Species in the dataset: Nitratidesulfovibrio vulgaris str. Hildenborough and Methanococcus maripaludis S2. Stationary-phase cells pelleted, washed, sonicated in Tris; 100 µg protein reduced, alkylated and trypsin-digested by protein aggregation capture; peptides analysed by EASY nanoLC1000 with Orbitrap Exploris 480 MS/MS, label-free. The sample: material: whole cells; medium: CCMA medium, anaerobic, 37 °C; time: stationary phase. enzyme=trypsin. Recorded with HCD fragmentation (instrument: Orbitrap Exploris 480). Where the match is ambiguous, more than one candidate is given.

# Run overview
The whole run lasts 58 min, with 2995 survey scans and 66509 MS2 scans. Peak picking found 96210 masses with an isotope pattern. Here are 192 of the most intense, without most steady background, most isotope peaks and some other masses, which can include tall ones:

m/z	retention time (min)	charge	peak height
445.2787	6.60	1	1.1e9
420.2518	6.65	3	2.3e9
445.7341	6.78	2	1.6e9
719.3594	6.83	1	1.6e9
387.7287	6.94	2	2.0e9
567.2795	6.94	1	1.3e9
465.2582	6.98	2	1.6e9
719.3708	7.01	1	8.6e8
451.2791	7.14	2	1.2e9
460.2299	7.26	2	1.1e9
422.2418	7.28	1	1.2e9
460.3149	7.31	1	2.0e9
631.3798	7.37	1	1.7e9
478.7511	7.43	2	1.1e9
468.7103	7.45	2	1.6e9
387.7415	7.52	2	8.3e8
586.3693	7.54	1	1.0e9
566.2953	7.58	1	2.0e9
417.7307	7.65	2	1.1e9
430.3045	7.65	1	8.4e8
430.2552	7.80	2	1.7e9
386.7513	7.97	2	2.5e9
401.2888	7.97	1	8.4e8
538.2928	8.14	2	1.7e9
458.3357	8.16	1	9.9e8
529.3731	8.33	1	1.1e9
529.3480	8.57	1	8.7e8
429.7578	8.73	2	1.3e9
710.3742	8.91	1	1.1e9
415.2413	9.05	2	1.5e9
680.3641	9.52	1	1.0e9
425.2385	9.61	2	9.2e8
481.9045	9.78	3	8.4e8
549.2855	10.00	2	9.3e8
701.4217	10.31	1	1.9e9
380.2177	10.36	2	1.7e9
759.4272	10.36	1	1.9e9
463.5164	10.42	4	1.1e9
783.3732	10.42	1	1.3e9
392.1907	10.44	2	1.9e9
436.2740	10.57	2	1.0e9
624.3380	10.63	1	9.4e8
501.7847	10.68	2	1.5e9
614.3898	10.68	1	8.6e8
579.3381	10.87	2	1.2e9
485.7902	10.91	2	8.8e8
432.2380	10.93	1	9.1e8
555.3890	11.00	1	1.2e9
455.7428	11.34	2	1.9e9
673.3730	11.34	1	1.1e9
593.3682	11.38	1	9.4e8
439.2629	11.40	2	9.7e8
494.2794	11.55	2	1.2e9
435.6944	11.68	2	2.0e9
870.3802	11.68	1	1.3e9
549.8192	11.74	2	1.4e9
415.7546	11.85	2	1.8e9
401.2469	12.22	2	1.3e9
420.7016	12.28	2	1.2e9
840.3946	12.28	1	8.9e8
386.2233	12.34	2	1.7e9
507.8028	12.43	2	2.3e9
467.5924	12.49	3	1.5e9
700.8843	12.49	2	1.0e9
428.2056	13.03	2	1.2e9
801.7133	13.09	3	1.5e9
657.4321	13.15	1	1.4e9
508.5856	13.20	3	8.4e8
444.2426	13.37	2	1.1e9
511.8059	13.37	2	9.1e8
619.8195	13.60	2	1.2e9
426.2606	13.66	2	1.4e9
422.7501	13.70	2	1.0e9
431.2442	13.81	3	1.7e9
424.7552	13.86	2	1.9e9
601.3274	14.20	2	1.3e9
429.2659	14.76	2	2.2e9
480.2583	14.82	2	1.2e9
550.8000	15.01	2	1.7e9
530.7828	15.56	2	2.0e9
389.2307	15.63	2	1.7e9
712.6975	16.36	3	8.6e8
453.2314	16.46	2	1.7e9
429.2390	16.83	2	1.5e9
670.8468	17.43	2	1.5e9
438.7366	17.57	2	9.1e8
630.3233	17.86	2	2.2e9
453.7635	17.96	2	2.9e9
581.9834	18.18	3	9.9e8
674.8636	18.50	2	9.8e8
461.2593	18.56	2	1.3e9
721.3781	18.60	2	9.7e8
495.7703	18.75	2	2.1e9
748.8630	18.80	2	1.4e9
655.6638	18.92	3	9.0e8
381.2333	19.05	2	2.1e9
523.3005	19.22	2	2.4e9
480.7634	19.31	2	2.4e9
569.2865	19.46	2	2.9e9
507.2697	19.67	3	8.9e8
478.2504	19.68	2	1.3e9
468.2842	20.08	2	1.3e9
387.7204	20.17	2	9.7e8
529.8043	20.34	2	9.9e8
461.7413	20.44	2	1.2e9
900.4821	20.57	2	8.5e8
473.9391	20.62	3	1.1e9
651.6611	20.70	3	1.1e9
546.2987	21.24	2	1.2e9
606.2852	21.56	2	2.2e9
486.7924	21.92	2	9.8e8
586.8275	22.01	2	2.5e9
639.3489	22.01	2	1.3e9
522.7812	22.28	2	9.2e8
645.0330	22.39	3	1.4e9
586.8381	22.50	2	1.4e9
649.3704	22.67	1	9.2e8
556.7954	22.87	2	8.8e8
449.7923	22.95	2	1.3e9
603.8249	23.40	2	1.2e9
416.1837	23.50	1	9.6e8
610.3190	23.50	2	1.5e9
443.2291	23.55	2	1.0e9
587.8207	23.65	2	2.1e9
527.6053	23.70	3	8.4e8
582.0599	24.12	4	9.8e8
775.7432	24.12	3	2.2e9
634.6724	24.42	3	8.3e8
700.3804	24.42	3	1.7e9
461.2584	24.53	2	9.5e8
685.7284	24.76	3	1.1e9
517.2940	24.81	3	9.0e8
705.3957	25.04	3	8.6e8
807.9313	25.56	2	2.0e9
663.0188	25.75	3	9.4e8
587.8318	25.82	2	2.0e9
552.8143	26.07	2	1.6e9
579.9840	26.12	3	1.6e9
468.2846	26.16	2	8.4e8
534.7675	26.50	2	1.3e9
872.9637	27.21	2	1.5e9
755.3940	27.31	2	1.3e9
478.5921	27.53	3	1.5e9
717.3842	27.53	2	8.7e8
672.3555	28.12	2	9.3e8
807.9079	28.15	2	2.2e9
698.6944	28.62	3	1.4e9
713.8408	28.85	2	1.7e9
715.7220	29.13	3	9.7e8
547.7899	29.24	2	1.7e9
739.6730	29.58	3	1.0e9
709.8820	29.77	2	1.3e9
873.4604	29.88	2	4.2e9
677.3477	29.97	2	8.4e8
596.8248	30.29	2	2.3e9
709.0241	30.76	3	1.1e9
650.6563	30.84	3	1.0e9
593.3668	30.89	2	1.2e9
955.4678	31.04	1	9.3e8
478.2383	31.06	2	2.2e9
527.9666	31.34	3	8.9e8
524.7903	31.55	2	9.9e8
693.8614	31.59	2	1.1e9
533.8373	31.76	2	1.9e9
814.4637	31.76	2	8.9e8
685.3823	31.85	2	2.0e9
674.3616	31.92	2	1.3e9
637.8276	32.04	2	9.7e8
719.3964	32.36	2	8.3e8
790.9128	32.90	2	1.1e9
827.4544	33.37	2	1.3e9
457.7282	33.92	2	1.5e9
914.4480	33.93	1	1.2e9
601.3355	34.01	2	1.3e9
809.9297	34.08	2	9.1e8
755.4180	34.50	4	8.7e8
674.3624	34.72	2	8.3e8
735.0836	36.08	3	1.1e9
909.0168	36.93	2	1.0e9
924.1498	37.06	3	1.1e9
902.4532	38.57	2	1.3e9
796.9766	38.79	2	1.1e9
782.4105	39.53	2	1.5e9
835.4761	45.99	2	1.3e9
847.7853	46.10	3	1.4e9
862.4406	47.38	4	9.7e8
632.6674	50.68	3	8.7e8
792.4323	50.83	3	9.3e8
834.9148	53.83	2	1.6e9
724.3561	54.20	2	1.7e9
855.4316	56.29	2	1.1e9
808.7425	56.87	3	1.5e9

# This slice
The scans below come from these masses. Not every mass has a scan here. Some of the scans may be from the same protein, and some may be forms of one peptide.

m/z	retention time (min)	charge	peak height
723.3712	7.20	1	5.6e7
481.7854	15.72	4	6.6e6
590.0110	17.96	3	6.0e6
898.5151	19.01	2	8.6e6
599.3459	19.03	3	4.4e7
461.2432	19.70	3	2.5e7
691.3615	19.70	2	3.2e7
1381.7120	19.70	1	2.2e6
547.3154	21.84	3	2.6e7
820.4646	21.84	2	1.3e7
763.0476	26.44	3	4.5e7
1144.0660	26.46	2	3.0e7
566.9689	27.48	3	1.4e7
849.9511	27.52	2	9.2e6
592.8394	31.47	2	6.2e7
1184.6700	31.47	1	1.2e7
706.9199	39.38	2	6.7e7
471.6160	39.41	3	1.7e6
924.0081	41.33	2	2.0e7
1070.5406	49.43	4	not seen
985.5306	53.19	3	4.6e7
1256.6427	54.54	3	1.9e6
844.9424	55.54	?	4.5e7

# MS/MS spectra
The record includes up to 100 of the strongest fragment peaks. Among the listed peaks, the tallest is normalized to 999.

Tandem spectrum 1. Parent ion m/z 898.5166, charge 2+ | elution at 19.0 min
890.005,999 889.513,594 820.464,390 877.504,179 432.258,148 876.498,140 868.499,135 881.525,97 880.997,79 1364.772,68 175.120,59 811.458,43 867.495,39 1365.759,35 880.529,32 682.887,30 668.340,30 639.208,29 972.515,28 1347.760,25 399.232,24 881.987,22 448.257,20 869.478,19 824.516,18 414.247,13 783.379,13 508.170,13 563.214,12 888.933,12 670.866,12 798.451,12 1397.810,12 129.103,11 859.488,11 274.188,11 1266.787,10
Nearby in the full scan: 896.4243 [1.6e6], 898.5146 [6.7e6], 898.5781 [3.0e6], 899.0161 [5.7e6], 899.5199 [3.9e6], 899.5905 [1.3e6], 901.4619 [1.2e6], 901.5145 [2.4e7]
Top candidate: RIEVGLRPQVTDTVGR
Confidence: 0.90
From: Phosphoribosylformylglycinamidine synthase subunit PurL (purL, A0A0H3A5G7, Nitratidesulfovibrio vulgaris)
Annotation: 175.120: y1, 399.232: b3, 414.247: y4-H2O, 432.258: y4, 682.887: b12^2, 811.458: b15^2, 820.464: y15^2, 824.516: b7, 889.513: precursor-H2O^2, 890.005: precursor-NH3^2, 972.515: y9, 1364.772: b12

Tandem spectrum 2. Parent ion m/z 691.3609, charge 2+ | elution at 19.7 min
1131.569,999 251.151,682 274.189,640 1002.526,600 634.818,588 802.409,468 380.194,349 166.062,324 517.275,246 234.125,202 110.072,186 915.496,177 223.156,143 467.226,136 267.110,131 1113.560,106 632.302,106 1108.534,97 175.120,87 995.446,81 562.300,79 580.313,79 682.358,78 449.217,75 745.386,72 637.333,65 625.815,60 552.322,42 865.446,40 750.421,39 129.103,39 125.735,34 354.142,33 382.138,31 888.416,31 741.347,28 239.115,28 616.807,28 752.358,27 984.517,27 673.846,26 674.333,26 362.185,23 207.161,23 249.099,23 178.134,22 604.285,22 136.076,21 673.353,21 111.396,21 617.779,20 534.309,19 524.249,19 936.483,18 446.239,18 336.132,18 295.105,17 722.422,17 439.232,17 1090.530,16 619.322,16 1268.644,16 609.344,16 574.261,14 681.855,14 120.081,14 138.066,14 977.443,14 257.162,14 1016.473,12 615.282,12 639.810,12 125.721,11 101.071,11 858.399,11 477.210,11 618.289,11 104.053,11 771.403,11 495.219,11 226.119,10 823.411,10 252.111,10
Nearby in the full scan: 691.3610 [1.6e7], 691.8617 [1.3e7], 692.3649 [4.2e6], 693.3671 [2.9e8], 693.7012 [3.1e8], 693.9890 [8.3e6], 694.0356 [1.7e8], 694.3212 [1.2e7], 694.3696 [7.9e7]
Top candidate: IHESLGLDAGDVR
Confidence: 0.99
From: Phosphoribosylformylglycinamidine synthase subunit PurL (purL, A0A0H3A5G7, Nitratidesulfovibrio vulgaris)
Annotation: 110.072: imm H, 175.120: y1, 223.156: a2, 239.115: internal HE-CO, 249.099: internal HE-H2O, 251.151: b2, 257.162: y2-NH3, 267.110: internal HE, 274.189: y2, 336.132: internal HES-H2O, 354.142: internal HES, 362.185: b3-H2O, 380.194: b3, 439.232: a4, 446.239: y4, 449.217: b4-H2O, 467.226: b4, 517.275: y5, 562.300: b5-H2O, 580.313: b5, 615.282: y6-NH3, 619.322: b6-H2O, 625.815: y12-H2O^2, 632.302: y6, 634.818: y12^2, 637.333: b6, 682.358: precursor-H2O^2, 722.422: a7, 745.386: y7, 750.421: b7, 802.409: y8, 865.446: b8, 915.496: y9, 936.483: b9, 984.517: y10-H2O, 1002.526: y10, 1090.530: b11-H2O, 1108.534: b11, 1113.560: y11-H2O, 1131.569: y11

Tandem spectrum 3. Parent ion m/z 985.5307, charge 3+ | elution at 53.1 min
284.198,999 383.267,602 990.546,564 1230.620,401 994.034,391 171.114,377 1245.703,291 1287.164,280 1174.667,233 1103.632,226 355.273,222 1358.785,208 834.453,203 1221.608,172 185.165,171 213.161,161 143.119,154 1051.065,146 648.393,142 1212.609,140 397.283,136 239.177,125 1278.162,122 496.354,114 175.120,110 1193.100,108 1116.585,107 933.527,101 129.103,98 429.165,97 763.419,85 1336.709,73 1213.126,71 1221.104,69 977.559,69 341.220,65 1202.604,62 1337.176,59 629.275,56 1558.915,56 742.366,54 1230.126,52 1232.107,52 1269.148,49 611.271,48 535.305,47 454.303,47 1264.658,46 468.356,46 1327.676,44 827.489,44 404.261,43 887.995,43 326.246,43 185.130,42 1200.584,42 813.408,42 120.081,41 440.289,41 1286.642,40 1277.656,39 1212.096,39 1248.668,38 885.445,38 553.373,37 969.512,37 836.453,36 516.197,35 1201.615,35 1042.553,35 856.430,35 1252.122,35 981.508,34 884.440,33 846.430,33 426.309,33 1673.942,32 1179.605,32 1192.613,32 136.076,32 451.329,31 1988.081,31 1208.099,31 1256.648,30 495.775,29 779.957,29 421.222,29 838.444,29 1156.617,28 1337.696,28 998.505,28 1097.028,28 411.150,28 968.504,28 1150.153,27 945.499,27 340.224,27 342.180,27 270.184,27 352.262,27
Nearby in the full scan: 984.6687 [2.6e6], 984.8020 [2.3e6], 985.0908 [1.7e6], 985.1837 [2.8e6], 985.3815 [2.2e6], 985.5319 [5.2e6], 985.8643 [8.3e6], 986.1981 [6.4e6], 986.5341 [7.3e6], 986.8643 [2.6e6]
Top candidate: unassigned

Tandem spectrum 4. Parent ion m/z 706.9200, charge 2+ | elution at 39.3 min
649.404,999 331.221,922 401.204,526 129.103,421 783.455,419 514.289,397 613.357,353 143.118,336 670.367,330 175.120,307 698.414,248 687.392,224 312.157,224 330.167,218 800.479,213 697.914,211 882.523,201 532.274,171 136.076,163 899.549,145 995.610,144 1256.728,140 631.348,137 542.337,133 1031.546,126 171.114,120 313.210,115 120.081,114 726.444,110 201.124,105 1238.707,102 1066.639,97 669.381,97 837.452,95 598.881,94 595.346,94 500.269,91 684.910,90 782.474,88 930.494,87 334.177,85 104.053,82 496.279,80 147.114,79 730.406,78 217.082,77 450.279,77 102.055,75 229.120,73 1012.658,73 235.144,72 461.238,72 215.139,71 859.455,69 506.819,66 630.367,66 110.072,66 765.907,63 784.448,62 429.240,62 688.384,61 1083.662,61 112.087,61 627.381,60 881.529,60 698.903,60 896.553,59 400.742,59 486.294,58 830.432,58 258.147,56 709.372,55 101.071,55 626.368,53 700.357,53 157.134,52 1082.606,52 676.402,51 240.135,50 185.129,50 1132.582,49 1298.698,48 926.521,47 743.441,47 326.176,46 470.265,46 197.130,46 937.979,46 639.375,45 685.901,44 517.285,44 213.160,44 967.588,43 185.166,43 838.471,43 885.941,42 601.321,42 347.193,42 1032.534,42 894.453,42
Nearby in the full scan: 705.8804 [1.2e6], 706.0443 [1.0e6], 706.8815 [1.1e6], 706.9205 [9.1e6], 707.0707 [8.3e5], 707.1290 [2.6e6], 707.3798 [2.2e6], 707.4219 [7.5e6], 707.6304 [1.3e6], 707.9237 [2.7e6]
Top candidate: DTLALVLGIADRR
Confidence: 0.99
From: Phosphoribosylformylglycinamidine synthase subunit PurL (purL, A0A0H3A5G7, Nitratidesulfovibrio vulgaris)
Annotation: 112.087: imm R-NH3, 157.134: internal LA-CO, 175.120: y1, 185.129: internal LA, 185.166: internal LV-CO, 197.130: internal TL-H2O, 213.160: internal LV, 215.139: internal TL, 217.082: b2, 312.157: b3-H2O, 313.210: y2-H2O, 330.167: b3, 331.221: y2, 400.742: y7^2, 401.204: b4, 450.279: y8^2, 486.294: a5, 496.279: b5-H2O, 506.819: y9^2, 514.289: b5, 517.285: y4, 542.337: y10^2, 595.346: b6-H2O, 598.881: y11^2, 613.357: b6, 630.367: y5, 649.404: y12^2, 669.381: y6-H2O, 670.367: y6-NH3, 687.392: y6, 697.914: precursor-H2O^2, 698.414: precursor-NH3^2, 726.444: b7, 782.474: y7-H2O, 783.455: b8, 800.479: y7, 881.529: y8-H2O, 882.523: y8-NH3, 896.553: b9, 899.549: y8, 967.588: b10, 995.610: y9-NH3, 1066.639: y10-NH3, 1082.606: b11, 1083.662: y10, 1238.707: b12
Looks chimeric with: AVYVKFEISQELEEKTAEVVANAEK, charge 4, m/z 706.88; its peaks: 147.114: y1, 171.114: b2, 334.177: b3, 347.193: y3, 461.238: y4, 532.274: y5, 631.348: y6, 837.452: b7, 859.455: y8, 930.494: y9, 1031.546: y10

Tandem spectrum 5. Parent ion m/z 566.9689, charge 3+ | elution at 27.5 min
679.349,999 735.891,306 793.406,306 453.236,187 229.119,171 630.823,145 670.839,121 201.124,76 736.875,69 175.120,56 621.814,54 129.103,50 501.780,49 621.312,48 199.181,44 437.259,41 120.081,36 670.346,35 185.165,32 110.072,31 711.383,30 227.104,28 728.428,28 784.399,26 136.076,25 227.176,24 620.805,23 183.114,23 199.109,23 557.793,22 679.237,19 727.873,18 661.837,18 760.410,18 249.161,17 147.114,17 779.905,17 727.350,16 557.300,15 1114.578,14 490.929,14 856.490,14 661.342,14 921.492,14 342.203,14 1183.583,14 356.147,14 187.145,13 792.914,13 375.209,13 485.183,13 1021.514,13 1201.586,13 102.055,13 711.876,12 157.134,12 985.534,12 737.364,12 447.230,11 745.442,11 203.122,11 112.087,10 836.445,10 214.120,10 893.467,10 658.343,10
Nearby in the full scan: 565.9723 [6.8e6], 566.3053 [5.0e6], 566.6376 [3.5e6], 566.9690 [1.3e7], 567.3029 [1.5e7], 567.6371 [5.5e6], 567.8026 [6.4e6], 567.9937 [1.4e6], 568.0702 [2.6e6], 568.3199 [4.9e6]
Top candidate: IDLPEEEQGPFLRR
Confidence: 0.99
From: a variant or close relative of Phosphoribosylformylglycinamidine synthase subunit PurL (purL, A0A0H3A5G7, Nitratidesulfovibrio vulgaris)
Annotation: 102.055: imm E, 112.087: imm R-NH3, 120.081: imm F, 175.120: y1, 199.109: internal PE-CO, 201.124: a2, 227.104: internal PE, 229.119: b2, 342.203: b3, 356.147: internal PEE, 437.259: y7^2, 453.236: y11^3, 490.929: y12^3, 501.780: y8^2, 557.300: y9-H2O^2, 557.793: y9-NH3^2, 621.814: y10-H2O^2, 630.823: y10^2, 670.346: y11-H2O^2, 670.839: y11-NH3^2, 679.349: y11^2, 728.428: y6-NH3, 735.891: y12^2, 745.442: y6, 784.399: y13-H2O^2, 793.406: y13^2, 856.490: y7-NH3, 985.534: y8-NH3, 1114.578: y9-NH3

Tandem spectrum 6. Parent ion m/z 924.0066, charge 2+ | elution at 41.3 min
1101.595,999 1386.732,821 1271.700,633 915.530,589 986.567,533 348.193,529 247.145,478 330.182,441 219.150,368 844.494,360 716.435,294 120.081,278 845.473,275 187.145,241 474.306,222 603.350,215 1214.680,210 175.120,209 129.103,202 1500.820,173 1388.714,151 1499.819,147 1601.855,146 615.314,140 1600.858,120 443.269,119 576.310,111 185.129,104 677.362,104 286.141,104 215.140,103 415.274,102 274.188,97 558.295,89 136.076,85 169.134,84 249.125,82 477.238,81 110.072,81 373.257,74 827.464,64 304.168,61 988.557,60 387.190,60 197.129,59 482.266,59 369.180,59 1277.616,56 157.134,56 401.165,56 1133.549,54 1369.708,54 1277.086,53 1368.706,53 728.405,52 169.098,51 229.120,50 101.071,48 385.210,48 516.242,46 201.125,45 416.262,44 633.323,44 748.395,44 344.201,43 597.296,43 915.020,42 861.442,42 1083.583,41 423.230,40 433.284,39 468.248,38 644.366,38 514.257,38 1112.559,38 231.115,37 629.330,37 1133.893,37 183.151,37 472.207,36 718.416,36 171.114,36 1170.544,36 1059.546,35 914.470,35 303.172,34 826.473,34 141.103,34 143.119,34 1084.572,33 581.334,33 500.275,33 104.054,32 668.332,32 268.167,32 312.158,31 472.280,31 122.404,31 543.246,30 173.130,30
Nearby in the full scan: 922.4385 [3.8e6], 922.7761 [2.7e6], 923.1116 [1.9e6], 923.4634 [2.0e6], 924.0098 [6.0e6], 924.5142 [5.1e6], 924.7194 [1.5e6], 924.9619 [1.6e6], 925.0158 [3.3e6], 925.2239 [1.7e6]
Top candidate: VFTIDGLDAAQLETVVR
Confidence: 0.99
From: Phosphoribosylformylglycinamidine synthase subunit PurL (purL, A0A0H3A5G7, Nitratidesulfovibrio vulgaris)
Annotation: 101.071: imm Q, 120.081: imm F, 143.119: internal GL-CO, 171.114: internal GL, 173.130: internal TV-CO, 175.120: y1, 187.145: internal TI-CO, 197.129: internal TI-H2O, 201.125: internal TV, 215.140: internal TI, 219.150: a2, 229.120: internal ID, 231.115: internal FT-H2O, 247.145: b2, 249.125: internal FT, 274.188: y2, 286.141: internal IDG, 330.182: b3-H2O, 348.193: b3, 373.257: y3, 387.190: internal TIDG, 443.269: b4-H2O, 474.306: y4, 477.238: internal FTID, 558.295: b5-H2O, 576.310: b5, 603.350: y5, 615.314: b6-H2O, 633.323: b6, 716.435: y6, 728.405: b7-H2O, 827.464: y7-NH3, 844.494: y7, 861.442: b8, 914.470: b9-H2O, 915.530: y8, 986.567: y9, 1083.583: y10-H2O, 1084.572: y10-NH3, 1101.595: y10, 1214.680: y11, 1271.700: y12, 1368.706: y13-H2O, 1369.708: y13-NH3, 1386.732: y13, 1499.819: y14, 1500.820: y14 iso1, 1600.858: y15, 1601.855: y15 iso1

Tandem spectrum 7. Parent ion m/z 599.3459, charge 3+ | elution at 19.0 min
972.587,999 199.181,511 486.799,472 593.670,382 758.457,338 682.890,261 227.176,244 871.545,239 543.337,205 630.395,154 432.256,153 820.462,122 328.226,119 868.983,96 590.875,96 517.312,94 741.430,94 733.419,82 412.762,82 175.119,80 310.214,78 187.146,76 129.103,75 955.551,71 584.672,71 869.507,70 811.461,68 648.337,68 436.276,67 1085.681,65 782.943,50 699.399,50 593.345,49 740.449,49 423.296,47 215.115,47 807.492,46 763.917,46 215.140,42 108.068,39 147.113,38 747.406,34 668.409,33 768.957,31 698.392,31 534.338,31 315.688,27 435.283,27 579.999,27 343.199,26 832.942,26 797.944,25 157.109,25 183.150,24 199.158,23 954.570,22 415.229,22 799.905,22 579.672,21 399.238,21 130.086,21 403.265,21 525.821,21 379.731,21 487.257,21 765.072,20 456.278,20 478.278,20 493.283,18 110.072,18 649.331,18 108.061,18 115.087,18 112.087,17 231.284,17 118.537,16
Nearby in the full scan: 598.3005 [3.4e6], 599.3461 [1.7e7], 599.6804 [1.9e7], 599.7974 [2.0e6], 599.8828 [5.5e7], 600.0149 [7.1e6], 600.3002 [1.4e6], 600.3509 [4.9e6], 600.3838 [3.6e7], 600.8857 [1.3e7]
Same neutral mass as scan 1, in a different charge state and at about the same time. The peaks in common include scan 1's b3, b12^2, b15^2, y1, y4 and y15^2.
Top candidate: RIEVGLRPQVTDTVGR
Confidence: 0.99
From: Phosphoribosylformylglycinamidine synthase subunit PurL (purL, A0A0H3A5G7, Nitratidesulfovibrio vulgaris)
Annotation: 108.061: y2-NH3^2, 112.087: imm R-NH3, 157.109: y1-H2O, 175.119: y1, 215.115: y2-NH3, 399.238: b3, 412.762: b7^2, 415.229: y4-NH3, 432.256: y4, 593.345: precursor-H2O^3, 593.670: precursor-NH3^3, 648.337: y6, 668.409: b6, 682.890: b12^2, 699.399: y13^2, 733.419: b13^2, 747.406: y7, 763.917: y14^2, 782.943: b14^2, 807.492: b7-NH3, 811.461: b15^2, 820.462: y15^2
Looks chimeric with: IITIQLNQKK, charge 2, m/z 599.88; its peaks: 147.113: y1, 227.176: b2, 328.226: b3, 517.312: y4, 630.395: y5, 758.457: y6, 871.545: y7, 972.587: y8

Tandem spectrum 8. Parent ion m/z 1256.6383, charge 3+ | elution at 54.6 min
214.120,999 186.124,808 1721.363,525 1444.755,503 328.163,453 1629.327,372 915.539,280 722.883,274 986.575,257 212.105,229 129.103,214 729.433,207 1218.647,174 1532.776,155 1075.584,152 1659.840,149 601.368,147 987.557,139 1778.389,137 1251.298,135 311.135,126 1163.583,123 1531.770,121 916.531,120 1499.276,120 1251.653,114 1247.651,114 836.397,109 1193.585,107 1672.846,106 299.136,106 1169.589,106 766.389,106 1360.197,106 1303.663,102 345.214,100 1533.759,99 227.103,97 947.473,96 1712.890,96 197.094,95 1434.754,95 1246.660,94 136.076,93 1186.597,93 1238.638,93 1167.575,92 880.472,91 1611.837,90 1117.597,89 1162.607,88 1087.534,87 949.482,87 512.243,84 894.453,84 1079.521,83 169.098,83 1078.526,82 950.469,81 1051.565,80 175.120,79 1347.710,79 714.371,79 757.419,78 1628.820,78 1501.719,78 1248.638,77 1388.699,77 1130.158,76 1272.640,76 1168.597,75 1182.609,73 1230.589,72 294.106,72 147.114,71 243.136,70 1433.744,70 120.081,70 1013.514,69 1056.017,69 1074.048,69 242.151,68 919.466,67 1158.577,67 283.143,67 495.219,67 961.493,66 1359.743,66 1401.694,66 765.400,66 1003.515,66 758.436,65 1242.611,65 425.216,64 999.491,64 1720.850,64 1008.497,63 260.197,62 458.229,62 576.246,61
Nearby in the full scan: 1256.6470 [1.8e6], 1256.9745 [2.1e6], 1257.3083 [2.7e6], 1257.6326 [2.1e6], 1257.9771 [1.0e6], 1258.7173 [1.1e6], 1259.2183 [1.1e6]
Top candidate: NVNPSPYMFLLEFDKDVVGASPETMASVQNNILK
Confidence: 0.90
From: Anthranilate synthase component 1 (trpE, Q6LYI5, Methanococcus maripaludis)
Annotation: 120.081: imm F, 129.103: y1-H2O, 136.076: imm Y, 147.114: y1, 186.124: a2, 197.094: b2-NH3, 212.105: internal NP, 214.120: b2, 227.103: internal PE, 243.136: internal LE, 260.197: y2, 299.136: internal NPS, 311.135: b3-NH3, 328.163: b3, 425.216: b4, 458.229: internal DKDV, 495.219: b5-NH3, 512.243: b5, 576.246: internal PSPYM, 601.368: y5, 714.371: y13-NH3^2, 722.883: y13^2, 729.433: y6, 765.400: internal PYMFLL, 766.389: y14^2, 915.539: y8, 986.575: y9, 1117.597: y10, 1218.647: y11, 1347.710: y12, 1444.755: y13, 1531.770: y14, 1532.776: y14 iso1, 1628.820: y29^2, 1659.840: y16, 1720.850: y31^2

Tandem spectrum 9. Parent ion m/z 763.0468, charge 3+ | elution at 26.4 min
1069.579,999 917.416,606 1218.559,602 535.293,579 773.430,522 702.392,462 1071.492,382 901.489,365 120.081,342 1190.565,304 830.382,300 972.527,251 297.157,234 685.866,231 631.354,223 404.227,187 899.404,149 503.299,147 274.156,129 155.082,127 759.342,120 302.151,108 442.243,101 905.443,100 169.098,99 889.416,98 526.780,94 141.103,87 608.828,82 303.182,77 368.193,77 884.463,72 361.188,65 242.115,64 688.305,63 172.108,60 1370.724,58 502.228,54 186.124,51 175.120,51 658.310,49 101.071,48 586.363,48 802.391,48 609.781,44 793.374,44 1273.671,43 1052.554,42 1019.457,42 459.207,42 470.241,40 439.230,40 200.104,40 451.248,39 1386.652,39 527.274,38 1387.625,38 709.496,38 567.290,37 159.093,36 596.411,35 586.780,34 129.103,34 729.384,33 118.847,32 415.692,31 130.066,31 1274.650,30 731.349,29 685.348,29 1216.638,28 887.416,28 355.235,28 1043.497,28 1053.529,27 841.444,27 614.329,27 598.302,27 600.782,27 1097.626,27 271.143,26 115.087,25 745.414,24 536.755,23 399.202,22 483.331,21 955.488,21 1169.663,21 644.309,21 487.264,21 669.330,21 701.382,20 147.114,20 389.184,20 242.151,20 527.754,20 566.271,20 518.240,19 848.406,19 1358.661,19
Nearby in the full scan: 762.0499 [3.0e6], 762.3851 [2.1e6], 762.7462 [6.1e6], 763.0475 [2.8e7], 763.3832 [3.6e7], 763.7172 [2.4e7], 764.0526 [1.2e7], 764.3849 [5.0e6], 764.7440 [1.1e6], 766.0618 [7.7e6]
Top candidate: SREEWAASPGFPAQAAQVTGAR
Confidence: 0.99
From: Phosphoribosylformylglycinamidine synthase subunit PurL (purL, A0A0H3A5G7, Nitratidesulfovibrio vulgaris)
Annotation: 101.071: imm Q, 120.081: imm F, 141.103: internal PA-CO, 155.082: internal PG, 159.093: imm W, 169.098: internal PA, 172.108: internal AQ-CO, 175.120: y1, 200.104: internal AQ, 242.115: internal SPG, 271.143: internal AQA, 297.157: internal PAQ, 302.151: internal PGF, 303.182: y3, 368.193: internal PAQA, 389.184: internal SPGF, 399.202: internal PGFP, 404.227: y4, 415.692: b7^2, 439.230: internal PAQAA, 442.243: y9-H2O^2, 451.248: y9^2, 459.207: b8^2, 470.241: internal PGFPA, 502.228: b4, 503.299: y5, 526.780: y11-NH3^2, 535.293: y11^2, 567.290: internal PAQAAQ, 598.302: internal PGFPAQ, 600.782: b11-H2O^2, 608.828: y12^2, 609.781: b11^2, 614.329: y6-NH3, 631.354: y6, 658.310: b12^2, 685.866: y14^2, 688.305: b5, 702.392: y7, 729.384: y15^2, 731.349: a6, 759.342: b6, 773.430: y8, 793.374: b15^2, 802.391: a7, 830.382: b7, 884.463: y9-NH3, 889.416: a8, 899.404: b8-H2O, 901.489: y9, 917.416: b8, 972.527: y10, 1043.497: a10, 1052.554: y11-NH3, 1069.579: y11, 1071.492: b10, 1190.565: a11, 1216.638: y12, 1218.559: b11, 1273.671: y13, 1358.661: a13, 1370.724: y14, 1386.652: b13
Looks chimeric with: KAAVILISDGEANVGM(ox)DPVTAAK, charge 3, m/z 762.74; its peaks: 147.114: y1, 483.331: b5, 596.411: b6, 701.382: y7, 709.496: b7, 905.443: y9, 1097.626: b11

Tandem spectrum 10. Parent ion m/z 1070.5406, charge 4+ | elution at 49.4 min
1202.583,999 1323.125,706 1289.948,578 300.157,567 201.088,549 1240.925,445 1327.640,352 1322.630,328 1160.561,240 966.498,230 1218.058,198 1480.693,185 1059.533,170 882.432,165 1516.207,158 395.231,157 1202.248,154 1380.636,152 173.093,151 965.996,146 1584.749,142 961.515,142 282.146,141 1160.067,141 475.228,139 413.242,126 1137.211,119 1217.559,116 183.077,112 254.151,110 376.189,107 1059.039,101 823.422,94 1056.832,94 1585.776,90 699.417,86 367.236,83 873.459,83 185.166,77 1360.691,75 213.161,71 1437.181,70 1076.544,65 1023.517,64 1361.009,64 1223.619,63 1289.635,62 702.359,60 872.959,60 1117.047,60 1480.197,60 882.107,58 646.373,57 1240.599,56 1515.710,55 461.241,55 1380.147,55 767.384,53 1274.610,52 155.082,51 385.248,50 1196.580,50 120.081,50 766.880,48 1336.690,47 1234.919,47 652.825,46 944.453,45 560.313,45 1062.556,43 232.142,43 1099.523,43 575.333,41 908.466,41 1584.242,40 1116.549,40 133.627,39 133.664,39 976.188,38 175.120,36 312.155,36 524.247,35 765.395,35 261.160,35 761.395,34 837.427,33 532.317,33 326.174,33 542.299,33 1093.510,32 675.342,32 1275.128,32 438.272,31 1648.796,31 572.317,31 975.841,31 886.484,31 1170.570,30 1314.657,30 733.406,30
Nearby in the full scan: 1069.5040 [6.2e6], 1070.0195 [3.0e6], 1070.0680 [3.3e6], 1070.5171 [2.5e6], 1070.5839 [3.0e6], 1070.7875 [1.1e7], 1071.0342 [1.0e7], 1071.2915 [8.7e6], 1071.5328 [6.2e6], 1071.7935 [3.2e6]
Top candidate: EAVLFDPVLQHASLDPLDSDADWVLEVGFRPGVTDNEGR
Confidence: 0.99
From: Phosphoribosylformylglycinamidine synthase subunit PurL (purL, A0A0H3A5G7, Nitratidesulfovibrio vulgaris)
Annotation: 120.081: imm F, 173.093: a2, 175.120: y1, 183.077: b2-H2O, 201.088: b2, 232.142: y2, 254.151: internal PGV, 282.146: b3-H2O, 300.157: b3, 312.155: internal DPV, 326.174: internal LDP, 376.189: internal LFD, 385.248: a4, 395.231: b4-H2O, 413.242: b4, 438.272: internal PVLQ, 475.228: y4, 532.317: a5, 542.299: b5-H2O, 560.313: b5, 575.333: internal PVLQH, 646.373: internal PVLQHA, 652.825: y12^2, 675.342: b6, 702.359: y13^2, 766.880: y14^2, 767.384: y14^2 iso1, 823.422: y15^2, 872.959: y16^2, 873.459: y16^2 iso1, 882.107: y24^3, 944.453: y9, 965.996: y17^2, 966.498: y17^2 iso1, 1023.517: y18^2, 1059.039: y19^2, 1059.533: y19^2 iso1, 1116.549: y20^2, 1117.047: y20^2 iso1, 1160.067: y21^2, 1160.561: y21^2 iso1, 1202.248: y33^3, 1217.559: y22^2, 1218.058: y22^2 iso1, 1240.599: y34^3, 1289.635: y35^3, 1322.630: y24^2, 1323.125: y24^2 iso1, 1380.147: y25^2, 1480.197: y27^2, 1480.693: y27^2 iso1, 1515.710: y28^2, 1516.207: y28^2 iso1, 1584.242: y29^2, 1584.749: y29^2 iso1

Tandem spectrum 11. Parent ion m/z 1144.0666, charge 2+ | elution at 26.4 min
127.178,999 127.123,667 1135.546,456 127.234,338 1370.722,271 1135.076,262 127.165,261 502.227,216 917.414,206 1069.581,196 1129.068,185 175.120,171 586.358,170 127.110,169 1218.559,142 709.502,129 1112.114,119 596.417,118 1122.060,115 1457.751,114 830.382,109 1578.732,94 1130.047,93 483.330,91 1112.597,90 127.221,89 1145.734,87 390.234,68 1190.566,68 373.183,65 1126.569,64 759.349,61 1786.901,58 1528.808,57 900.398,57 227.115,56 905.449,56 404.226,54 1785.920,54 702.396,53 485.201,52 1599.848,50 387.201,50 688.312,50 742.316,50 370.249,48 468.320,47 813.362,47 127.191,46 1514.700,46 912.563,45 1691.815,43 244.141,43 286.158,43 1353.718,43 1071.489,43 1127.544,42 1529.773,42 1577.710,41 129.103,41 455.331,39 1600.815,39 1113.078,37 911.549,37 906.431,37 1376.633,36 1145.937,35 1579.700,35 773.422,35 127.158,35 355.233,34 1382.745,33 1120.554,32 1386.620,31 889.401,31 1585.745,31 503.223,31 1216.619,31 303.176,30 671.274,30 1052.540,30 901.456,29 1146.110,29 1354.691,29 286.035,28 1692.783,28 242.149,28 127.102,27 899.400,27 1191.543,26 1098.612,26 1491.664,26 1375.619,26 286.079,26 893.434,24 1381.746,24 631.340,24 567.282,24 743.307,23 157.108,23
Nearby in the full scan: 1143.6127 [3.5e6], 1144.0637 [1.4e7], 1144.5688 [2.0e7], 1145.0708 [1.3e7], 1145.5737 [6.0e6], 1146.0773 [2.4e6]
The same neutral mass as scan 9, at another charge and at about the same time. Shared peaks include that scan's b11, y1, y3, y4, y7, y8, y11 and y14.
Top candidate: SREEWAASPGFPAQAAQVTGAR
Confidence: 0.99
From: Phosphoribosylformylglycinamidine synthase subunit PurL (purL, A0A0H3A5G7, Nitratidesulfovibrio vulgaris)
Annotation: 157.108: y1-H2O, 175.120: y1, 227.115: b2-NH3, 244.141: b2, 303.176: y3, 373.183: b3, 387.201: y4-NH3, 404.226: y4, 485.201: b4-NH3, 502.227: b4, 671.274: b5-NH3, 688.312: b5, 702.396: y7, 742.316: b6-NH3, 759.349: b6, 773.422: y8, 813.362: b7-NH3, 830.382: b7, 899.400: b8-H2O, 900.398: b8-NH3, 917.414: b8, 1052.540: y11-NH3, 1069.581: y11, 1071.489: b10, 1135.076: precursor-H2O^2, 1135.546: precursor-NH3^2, 1190.566: a11, 1218.559: b11, 1370.722: y14, 1457.751: y15, 1514.700: b14, 1528.808: y16, 1585.745: b15, 1599.848: y17, 1785.920: y18
Looks chimeric with: KAAVILISDGEANVGM(ox)DPVTAAK, charge 2, m/z 1143.61; its peaks: 370.249: b4, 390.234: y4, 483.330: b5, 586.358: y6, 596.417: b6, 709.502: b7, 1577.710: y16

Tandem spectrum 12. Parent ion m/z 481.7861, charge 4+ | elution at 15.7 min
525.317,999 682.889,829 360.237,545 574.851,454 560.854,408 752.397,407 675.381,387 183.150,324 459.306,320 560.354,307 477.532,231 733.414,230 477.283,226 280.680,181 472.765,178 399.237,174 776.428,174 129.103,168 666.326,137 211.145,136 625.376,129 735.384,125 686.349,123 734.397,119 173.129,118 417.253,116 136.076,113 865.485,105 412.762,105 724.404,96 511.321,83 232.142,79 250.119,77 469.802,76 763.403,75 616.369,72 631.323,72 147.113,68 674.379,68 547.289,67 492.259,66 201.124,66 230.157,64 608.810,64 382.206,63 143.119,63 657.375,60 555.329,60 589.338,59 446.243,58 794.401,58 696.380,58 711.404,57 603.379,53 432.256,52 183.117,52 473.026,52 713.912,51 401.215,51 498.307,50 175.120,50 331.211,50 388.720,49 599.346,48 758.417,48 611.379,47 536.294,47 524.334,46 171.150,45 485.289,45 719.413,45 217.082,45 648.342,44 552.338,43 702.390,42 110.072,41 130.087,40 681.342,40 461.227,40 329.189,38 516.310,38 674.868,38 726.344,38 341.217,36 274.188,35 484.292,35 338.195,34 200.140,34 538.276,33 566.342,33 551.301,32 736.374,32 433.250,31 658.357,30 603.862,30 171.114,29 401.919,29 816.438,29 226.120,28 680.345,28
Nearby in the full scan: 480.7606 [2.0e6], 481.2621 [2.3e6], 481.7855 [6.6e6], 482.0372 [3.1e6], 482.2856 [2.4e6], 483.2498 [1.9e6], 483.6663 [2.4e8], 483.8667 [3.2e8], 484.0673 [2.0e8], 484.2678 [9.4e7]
Against scan 1, this peptide measures about 128.10 Da heavier. Shared peaks include that scan's b3 and b12^2. Shifted by that mass: that scan's y4 to 560.354 (y5 here).
Top candidate: RIEVGLRPQVTDTVGRK
Confidence: 0.99
From: Phosphoribosylformylglycinamidine synthase subunit PurL (purL, A0A0H3A5G7, Nitratidesulfovibrio vulgaris)
Annotation: 129.103: y1-H2O, 130.087: y1-NH3, 143.119: internal GL-CO, 147.113: y1, 171.114: internal GL, 173.129: internal VT-CO, 201.124: internal VT, 217.082: internal TD, 226.120: internal PQ, 230.157: y4^2, 280.680: y5^2, 329.189: y6-H2O^2, 338.195: y6^2, 360.237: y3, 382.206: b3-NH3, 388.720: y7^2, 399.237: b3, 412.762: b7^2, 417.253: b11^3, 459.306: y4, 477.283: precursor-H2O^4, 477.532: precursor-NH3^4, 498.307: b4, 516.310: b9-H2O^2, 525.317: b9^2, 555.329: b5, 560.354: y5, 566.342: b10-NH3^2, 574.851: b10^2, 616.369: b11-H2O^2, 625.376: b11^2, 657.375: y6-H2O, 658.357: y6-NH3, 674.379: b12-NH3^2, 675.381: y6, 682.889: b12^2, 713.912: y13^2, 724.404: b13-H2O^2, 733.414: b13^2, 758.417: y7-H2O, 776.428: y7

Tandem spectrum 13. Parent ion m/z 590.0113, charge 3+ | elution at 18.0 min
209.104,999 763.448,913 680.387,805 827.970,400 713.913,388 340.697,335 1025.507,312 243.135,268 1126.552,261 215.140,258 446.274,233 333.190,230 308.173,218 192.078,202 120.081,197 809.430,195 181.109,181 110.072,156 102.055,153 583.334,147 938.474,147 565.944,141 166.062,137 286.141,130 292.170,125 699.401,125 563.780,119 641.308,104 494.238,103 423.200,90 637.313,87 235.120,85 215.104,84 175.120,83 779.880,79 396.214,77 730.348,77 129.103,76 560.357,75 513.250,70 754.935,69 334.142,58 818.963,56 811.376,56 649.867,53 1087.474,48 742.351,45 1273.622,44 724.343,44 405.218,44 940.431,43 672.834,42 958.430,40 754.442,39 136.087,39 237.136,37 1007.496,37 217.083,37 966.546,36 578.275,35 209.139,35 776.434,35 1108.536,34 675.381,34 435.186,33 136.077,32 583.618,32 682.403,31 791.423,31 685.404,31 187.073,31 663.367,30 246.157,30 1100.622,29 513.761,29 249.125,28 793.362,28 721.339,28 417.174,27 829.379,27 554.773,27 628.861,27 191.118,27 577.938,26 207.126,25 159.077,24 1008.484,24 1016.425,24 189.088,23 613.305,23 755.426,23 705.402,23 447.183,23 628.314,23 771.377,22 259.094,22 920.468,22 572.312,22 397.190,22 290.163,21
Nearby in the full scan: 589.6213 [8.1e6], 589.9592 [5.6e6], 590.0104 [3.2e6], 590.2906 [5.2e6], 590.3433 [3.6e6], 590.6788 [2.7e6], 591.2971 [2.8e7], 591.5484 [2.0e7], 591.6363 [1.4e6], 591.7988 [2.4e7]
Relative to scan 12, the neutral mass is about 156.10 Da lighter. Recurring here: that scan's y5, y6, y7 and y13^2. Shifted by that mass: scan 12's b3 to 243.135 (b2 here).
Top candidate: IEVGLRPQVTDTVGRK
Confidence: 0.99
From: Phosphoribosylformylglycinamidine synthase subunit PurL (purL, A0A0H3A5G7, Nitratidesulfovibrio vulgaris)
Annotation: 102.055: imm E, 129.103: y1-H2O, 215.140: a2, 243.135: b2, 286.141: internal EVG, 560.357: y5, 628.861: y11^2, 675.381: y6, 685.404: y12^2, 705.402: y13-NH3^2, 713.913: y13^2, 754.442: y14-H2O^2, 754.935: y14-NH3^2, 763.448: y14^2, 776.434: y7, 818.963: y15-H2O^2, 827.970: y15^2, 1100.622: y10
Looks chimeric with: AHVDAFTSEEPHISAR, charge 3, m/z 589.62; its peaks: 175.120: y1, 209.104: b2, 246.157: y2, 308.173: b3, 333.190: y3, 423.200: b4, 446.274: y4, 494.238: b5, 583.334: y5, 641.308: b6, 680.387: y6, 809.430: y7, 938.474: y8, 958.430: b9, 1025.507: y9, 1087.474: b10, 1126.552: y10, 1273.622: y11

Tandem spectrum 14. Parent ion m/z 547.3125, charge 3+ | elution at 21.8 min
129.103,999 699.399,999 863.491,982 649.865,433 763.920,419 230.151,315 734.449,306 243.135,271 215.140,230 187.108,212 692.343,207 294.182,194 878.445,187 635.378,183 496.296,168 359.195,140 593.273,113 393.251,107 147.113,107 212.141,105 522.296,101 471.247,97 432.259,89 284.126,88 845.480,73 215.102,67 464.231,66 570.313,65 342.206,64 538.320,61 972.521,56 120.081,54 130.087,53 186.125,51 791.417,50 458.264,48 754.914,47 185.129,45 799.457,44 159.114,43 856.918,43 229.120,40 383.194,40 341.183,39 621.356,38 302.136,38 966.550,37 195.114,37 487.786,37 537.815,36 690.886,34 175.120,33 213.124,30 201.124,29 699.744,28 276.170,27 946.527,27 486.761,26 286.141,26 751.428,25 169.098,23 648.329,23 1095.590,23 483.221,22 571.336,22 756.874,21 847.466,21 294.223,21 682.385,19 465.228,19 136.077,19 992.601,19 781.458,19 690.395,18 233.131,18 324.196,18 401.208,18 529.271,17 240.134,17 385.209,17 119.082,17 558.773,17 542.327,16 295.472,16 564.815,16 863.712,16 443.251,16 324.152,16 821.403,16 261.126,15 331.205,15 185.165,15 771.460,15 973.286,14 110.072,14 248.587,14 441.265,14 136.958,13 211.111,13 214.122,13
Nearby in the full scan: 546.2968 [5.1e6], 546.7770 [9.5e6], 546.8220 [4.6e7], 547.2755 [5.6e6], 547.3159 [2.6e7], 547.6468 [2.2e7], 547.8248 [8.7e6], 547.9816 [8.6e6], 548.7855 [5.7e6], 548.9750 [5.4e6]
Compared with scan 13, the neutral mass is about 128.10 Da lighter. Shared peaks include scan 13's b2. Shifted by that mass, divided by the ion's charge: scan 13's y5 to 432.259 (y4 here), y7 to 648.329 (y6 here), y10 to 972.521 (y9 here), y11^2 to 564.815 (y10^2 here), y12^2 to 621.356 (y11^2 here).
Top candidate: IEVGLRPQVTDTVGR
Confidence: 0.99
From: Phosphoribosylformylglycinamidine synthase subunit PurL (purL, A0A0H3A5G7, Nitratidesulfovibrio vulgaris)
Annotation: 175.120: y1, 215.140: a2, 243.135: b2, 286.141: internal EVG, 324.196: b3-H2O, 331.205: y3, 342.206: b3, 432.259: y4, 486.761: y9^2, 487.786: b9-H2O^2, 529.271: y5-H2O, 538.320: b10-H2O^2, 564.815: y10^2, 621.356: y11^2, 648.329: y6, 649.865: y12^2, 690.395: y13-H2O^2, 690.886: y13-NH3^2, 699.399: y13^2, 754.914: y14-H2O^2, 763.920: y14^2, 972.521: y9, 992.601: b9
Looks chimeric with: TKEVLEVFK, charge 2, m/z 546.82; its peaks: 147.113: y1, 230.151: b2, 294.182: y2, 359.195: b3, 393.251: y3, 458.264: b4, 522.296: y4, 635.378: y5, 734.449: y6, 799.457: b7, 863.491: y7, 946.527: b8

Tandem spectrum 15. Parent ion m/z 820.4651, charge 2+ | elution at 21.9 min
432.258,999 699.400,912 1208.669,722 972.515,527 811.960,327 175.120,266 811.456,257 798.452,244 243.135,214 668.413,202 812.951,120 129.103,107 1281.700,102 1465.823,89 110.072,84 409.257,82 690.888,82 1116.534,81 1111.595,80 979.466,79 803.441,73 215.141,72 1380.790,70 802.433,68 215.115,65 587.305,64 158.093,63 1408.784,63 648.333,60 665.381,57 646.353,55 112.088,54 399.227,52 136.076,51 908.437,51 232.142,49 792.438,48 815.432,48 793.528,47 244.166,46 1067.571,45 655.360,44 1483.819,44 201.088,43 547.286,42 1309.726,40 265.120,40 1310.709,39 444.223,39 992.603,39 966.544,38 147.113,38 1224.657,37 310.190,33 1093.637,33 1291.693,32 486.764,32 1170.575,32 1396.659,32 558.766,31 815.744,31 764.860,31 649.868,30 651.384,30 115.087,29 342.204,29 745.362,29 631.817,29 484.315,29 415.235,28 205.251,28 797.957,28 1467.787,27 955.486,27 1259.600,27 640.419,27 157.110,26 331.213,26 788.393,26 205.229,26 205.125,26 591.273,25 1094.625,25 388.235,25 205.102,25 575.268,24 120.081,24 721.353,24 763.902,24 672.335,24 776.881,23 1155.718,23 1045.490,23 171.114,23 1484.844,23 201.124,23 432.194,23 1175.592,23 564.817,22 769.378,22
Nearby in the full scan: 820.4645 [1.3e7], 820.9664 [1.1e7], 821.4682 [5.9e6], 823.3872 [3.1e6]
The same neutral mass as scan 14, at another charge and at about the same time. The peaks in common include scan 14's y3, y4, y6, y9, y9^2, y10^2, y12^2 and y13^2.
Top candidate: IEVGLRPQVTDTVGR
Confidence: 0.99
From: Phosphoribosylformylglycinamidine synthase subunit PurL (purL, A0A0H3A5G7, Nitratidesulfovibrio vulgaris)
Annotation: 112.088: imm R-NH3, 157.110: y1-H2O, 158.093: y1-NH3, 171.114: internal GL, 175.120: y1, 201.124: internal VT, 215.115: y2-NH3, 215.141: a2, 232.142: y2, 243.135: b2, 331.213: y3, 342.204: b3, 399.227: b4, 415.235: y4-NH3, 432.258: y4, 486.764: y9^2, 547.286: y5, 564.817: y10^2, 640.419: a6, 646.353: b12-H2O^2, 648.333: y6, 649.868: y12^2, 651.384: b6-NH3, 655.360: b12^2, 668.413: b6, 690.888: y13-NH3^2, 699.400: y13^2, 811.456: precursor-H2O^2, 811.960: precursor-NH3^2, 955.486: y9-NH3, 972.515: y9, 992.603: b9, 1093.637: b10, 1111.595: y10-NH3, 1208.669: b11, 1281.700: y12-NH3, 1291.693: b12-H2O, 1309.726: b12, 1380.790: a13, 1408.784: b13, 1465.823: b14

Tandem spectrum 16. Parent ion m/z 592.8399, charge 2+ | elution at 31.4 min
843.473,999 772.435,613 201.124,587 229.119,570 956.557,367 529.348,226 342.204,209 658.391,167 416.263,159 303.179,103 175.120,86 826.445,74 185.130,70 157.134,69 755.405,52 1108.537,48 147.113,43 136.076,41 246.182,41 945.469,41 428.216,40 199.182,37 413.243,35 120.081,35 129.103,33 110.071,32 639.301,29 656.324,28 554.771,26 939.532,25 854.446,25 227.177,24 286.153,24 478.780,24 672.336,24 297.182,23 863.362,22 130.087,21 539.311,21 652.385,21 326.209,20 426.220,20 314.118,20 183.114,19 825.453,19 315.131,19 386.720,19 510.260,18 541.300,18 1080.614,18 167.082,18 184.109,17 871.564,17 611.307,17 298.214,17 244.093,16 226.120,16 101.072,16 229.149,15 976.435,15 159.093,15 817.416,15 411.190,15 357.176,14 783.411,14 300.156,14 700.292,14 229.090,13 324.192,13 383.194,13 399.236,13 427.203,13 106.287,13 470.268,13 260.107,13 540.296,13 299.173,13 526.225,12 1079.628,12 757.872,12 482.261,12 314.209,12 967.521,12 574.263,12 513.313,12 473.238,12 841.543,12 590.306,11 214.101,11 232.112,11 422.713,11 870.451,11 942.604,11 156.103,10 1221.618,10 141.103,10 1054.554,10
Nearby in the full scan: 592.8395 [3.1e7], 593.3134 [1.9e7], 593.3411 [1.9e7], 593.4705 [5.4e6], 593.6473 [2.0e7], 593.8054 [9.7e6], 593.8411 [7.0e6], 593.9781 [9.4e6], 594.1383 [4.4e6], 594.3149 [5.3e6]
Top candidate: DLLANELIQR
Confidence: 0.99
From: Phosphoribosylformylglycinamidine synthase subunit PurL (purL, A0A0H3A5G7, Nitratidesulfovibrio vulgaris)
Annotation: 101.072: imm Q, 157.134: internal LA-CO, 175.120: y1, 185.130: internal LA, 199.182: internal LL-CO, 201.124: a2, 227.177: internal LL, 229.119: b2, 244.093: internal NE, 286.153: y2-NH3, 298.214: internal LLA, 299.173: internal LAN, 303.179: y2, 314.209: a3, 315.131: internal ANE, 324.192: b3-H2O, 342.204: b3, 357.176: internal NEL, 386.720: y6^2, 399.236: y3-NH3, 413.243: b4, 416.263: y3, 428.216: internal LANE, 470.268: y8-NH3^2, 478.780: y8^2, 510.260: b5-NH3, 529.348: y4, 639.301: b6-NH3, 656.324: b6, 658.391: y5, 755.405: y6-NH3, 772.435: y6, 826.445: y7-NH3, 843.473: y7, 939.532: y8-NH3, 956.557: y8
Looks chimeric with: QMALLIYTATHSSDVK, charge 3, m/z 593.31; its peaks: 147.113: y1, 246.182: y2, 260.107: b2, 672.336: y6, 945.469: y9, 1108.537: y10, 1221.618: y11

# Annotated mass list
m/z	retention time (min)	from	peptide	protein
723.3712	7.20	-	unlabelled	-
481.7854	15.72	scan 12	RIEVGLRPQVTDTVGRK	purL
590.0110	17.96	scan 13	IEVGLRPQVTDTVGRK	purL
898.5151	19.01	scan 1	RIEVGLRPQVTDTVGR	purL
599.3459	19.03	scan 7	RIEVGLRPQVTDTVGR	purL
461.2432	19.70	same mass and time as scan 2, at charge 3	IHESLGLDAGDVR	purL
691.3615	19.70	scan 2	IHESLGLDAGDVR	purL
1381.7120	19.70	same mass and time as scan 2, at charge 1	IHESLGLDAGDVR	purL
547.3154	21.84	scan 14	IEVGLRPQVTDTVGR	purL
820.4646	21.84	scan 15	IEVGLRPQVTDTVGR	purL
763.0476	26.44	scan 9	SREEWAASPGFPAQAAQVTGAR	purL
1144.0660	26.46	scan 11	SREEWAASPGFPAQAAQVTGAR	purL
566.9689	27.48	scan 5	IDLPEEEQGPFLRR	a variant or close relative of purL
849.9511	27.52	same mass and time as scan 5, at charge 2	IDLPEEEQGPFLRR	a variant or close relative of purL
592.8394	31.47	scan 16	DLLANELIQR	purL
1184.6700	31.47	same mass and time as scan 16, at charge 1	DLLANELIQR	purL
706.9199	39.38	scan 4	DTLALVLGIADRR	purL
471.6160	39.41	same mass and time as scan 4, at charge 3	DTLALVLGIADRR	purL
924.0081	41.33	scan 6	VFTIDGLDAAQLETVVR	purL
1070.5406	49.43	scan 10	EAVLFDPVLQHASLDPLDSDADWVLEVGFRPGVTDNEGR	purL
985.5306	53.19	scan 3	unlabelled	-
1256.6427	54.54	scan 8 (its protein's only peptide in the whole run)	NVNPSPYMFLLEFDKDVVGASPETMASVQNNILK	trpE (rests on one peptide)
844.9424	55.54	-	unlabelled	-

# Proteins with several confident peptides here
- Scans 1, 2, 4, 5, 6, 7, 9, 10, 11, 12, 13, 14, 15 and 16: 11 peptides of Phosphoribosylformylglycinamidine synthase subunit PurL (purL, A0A0H3A5G7, Nitratidesulfovibrio vulgaris) or of its close relatives.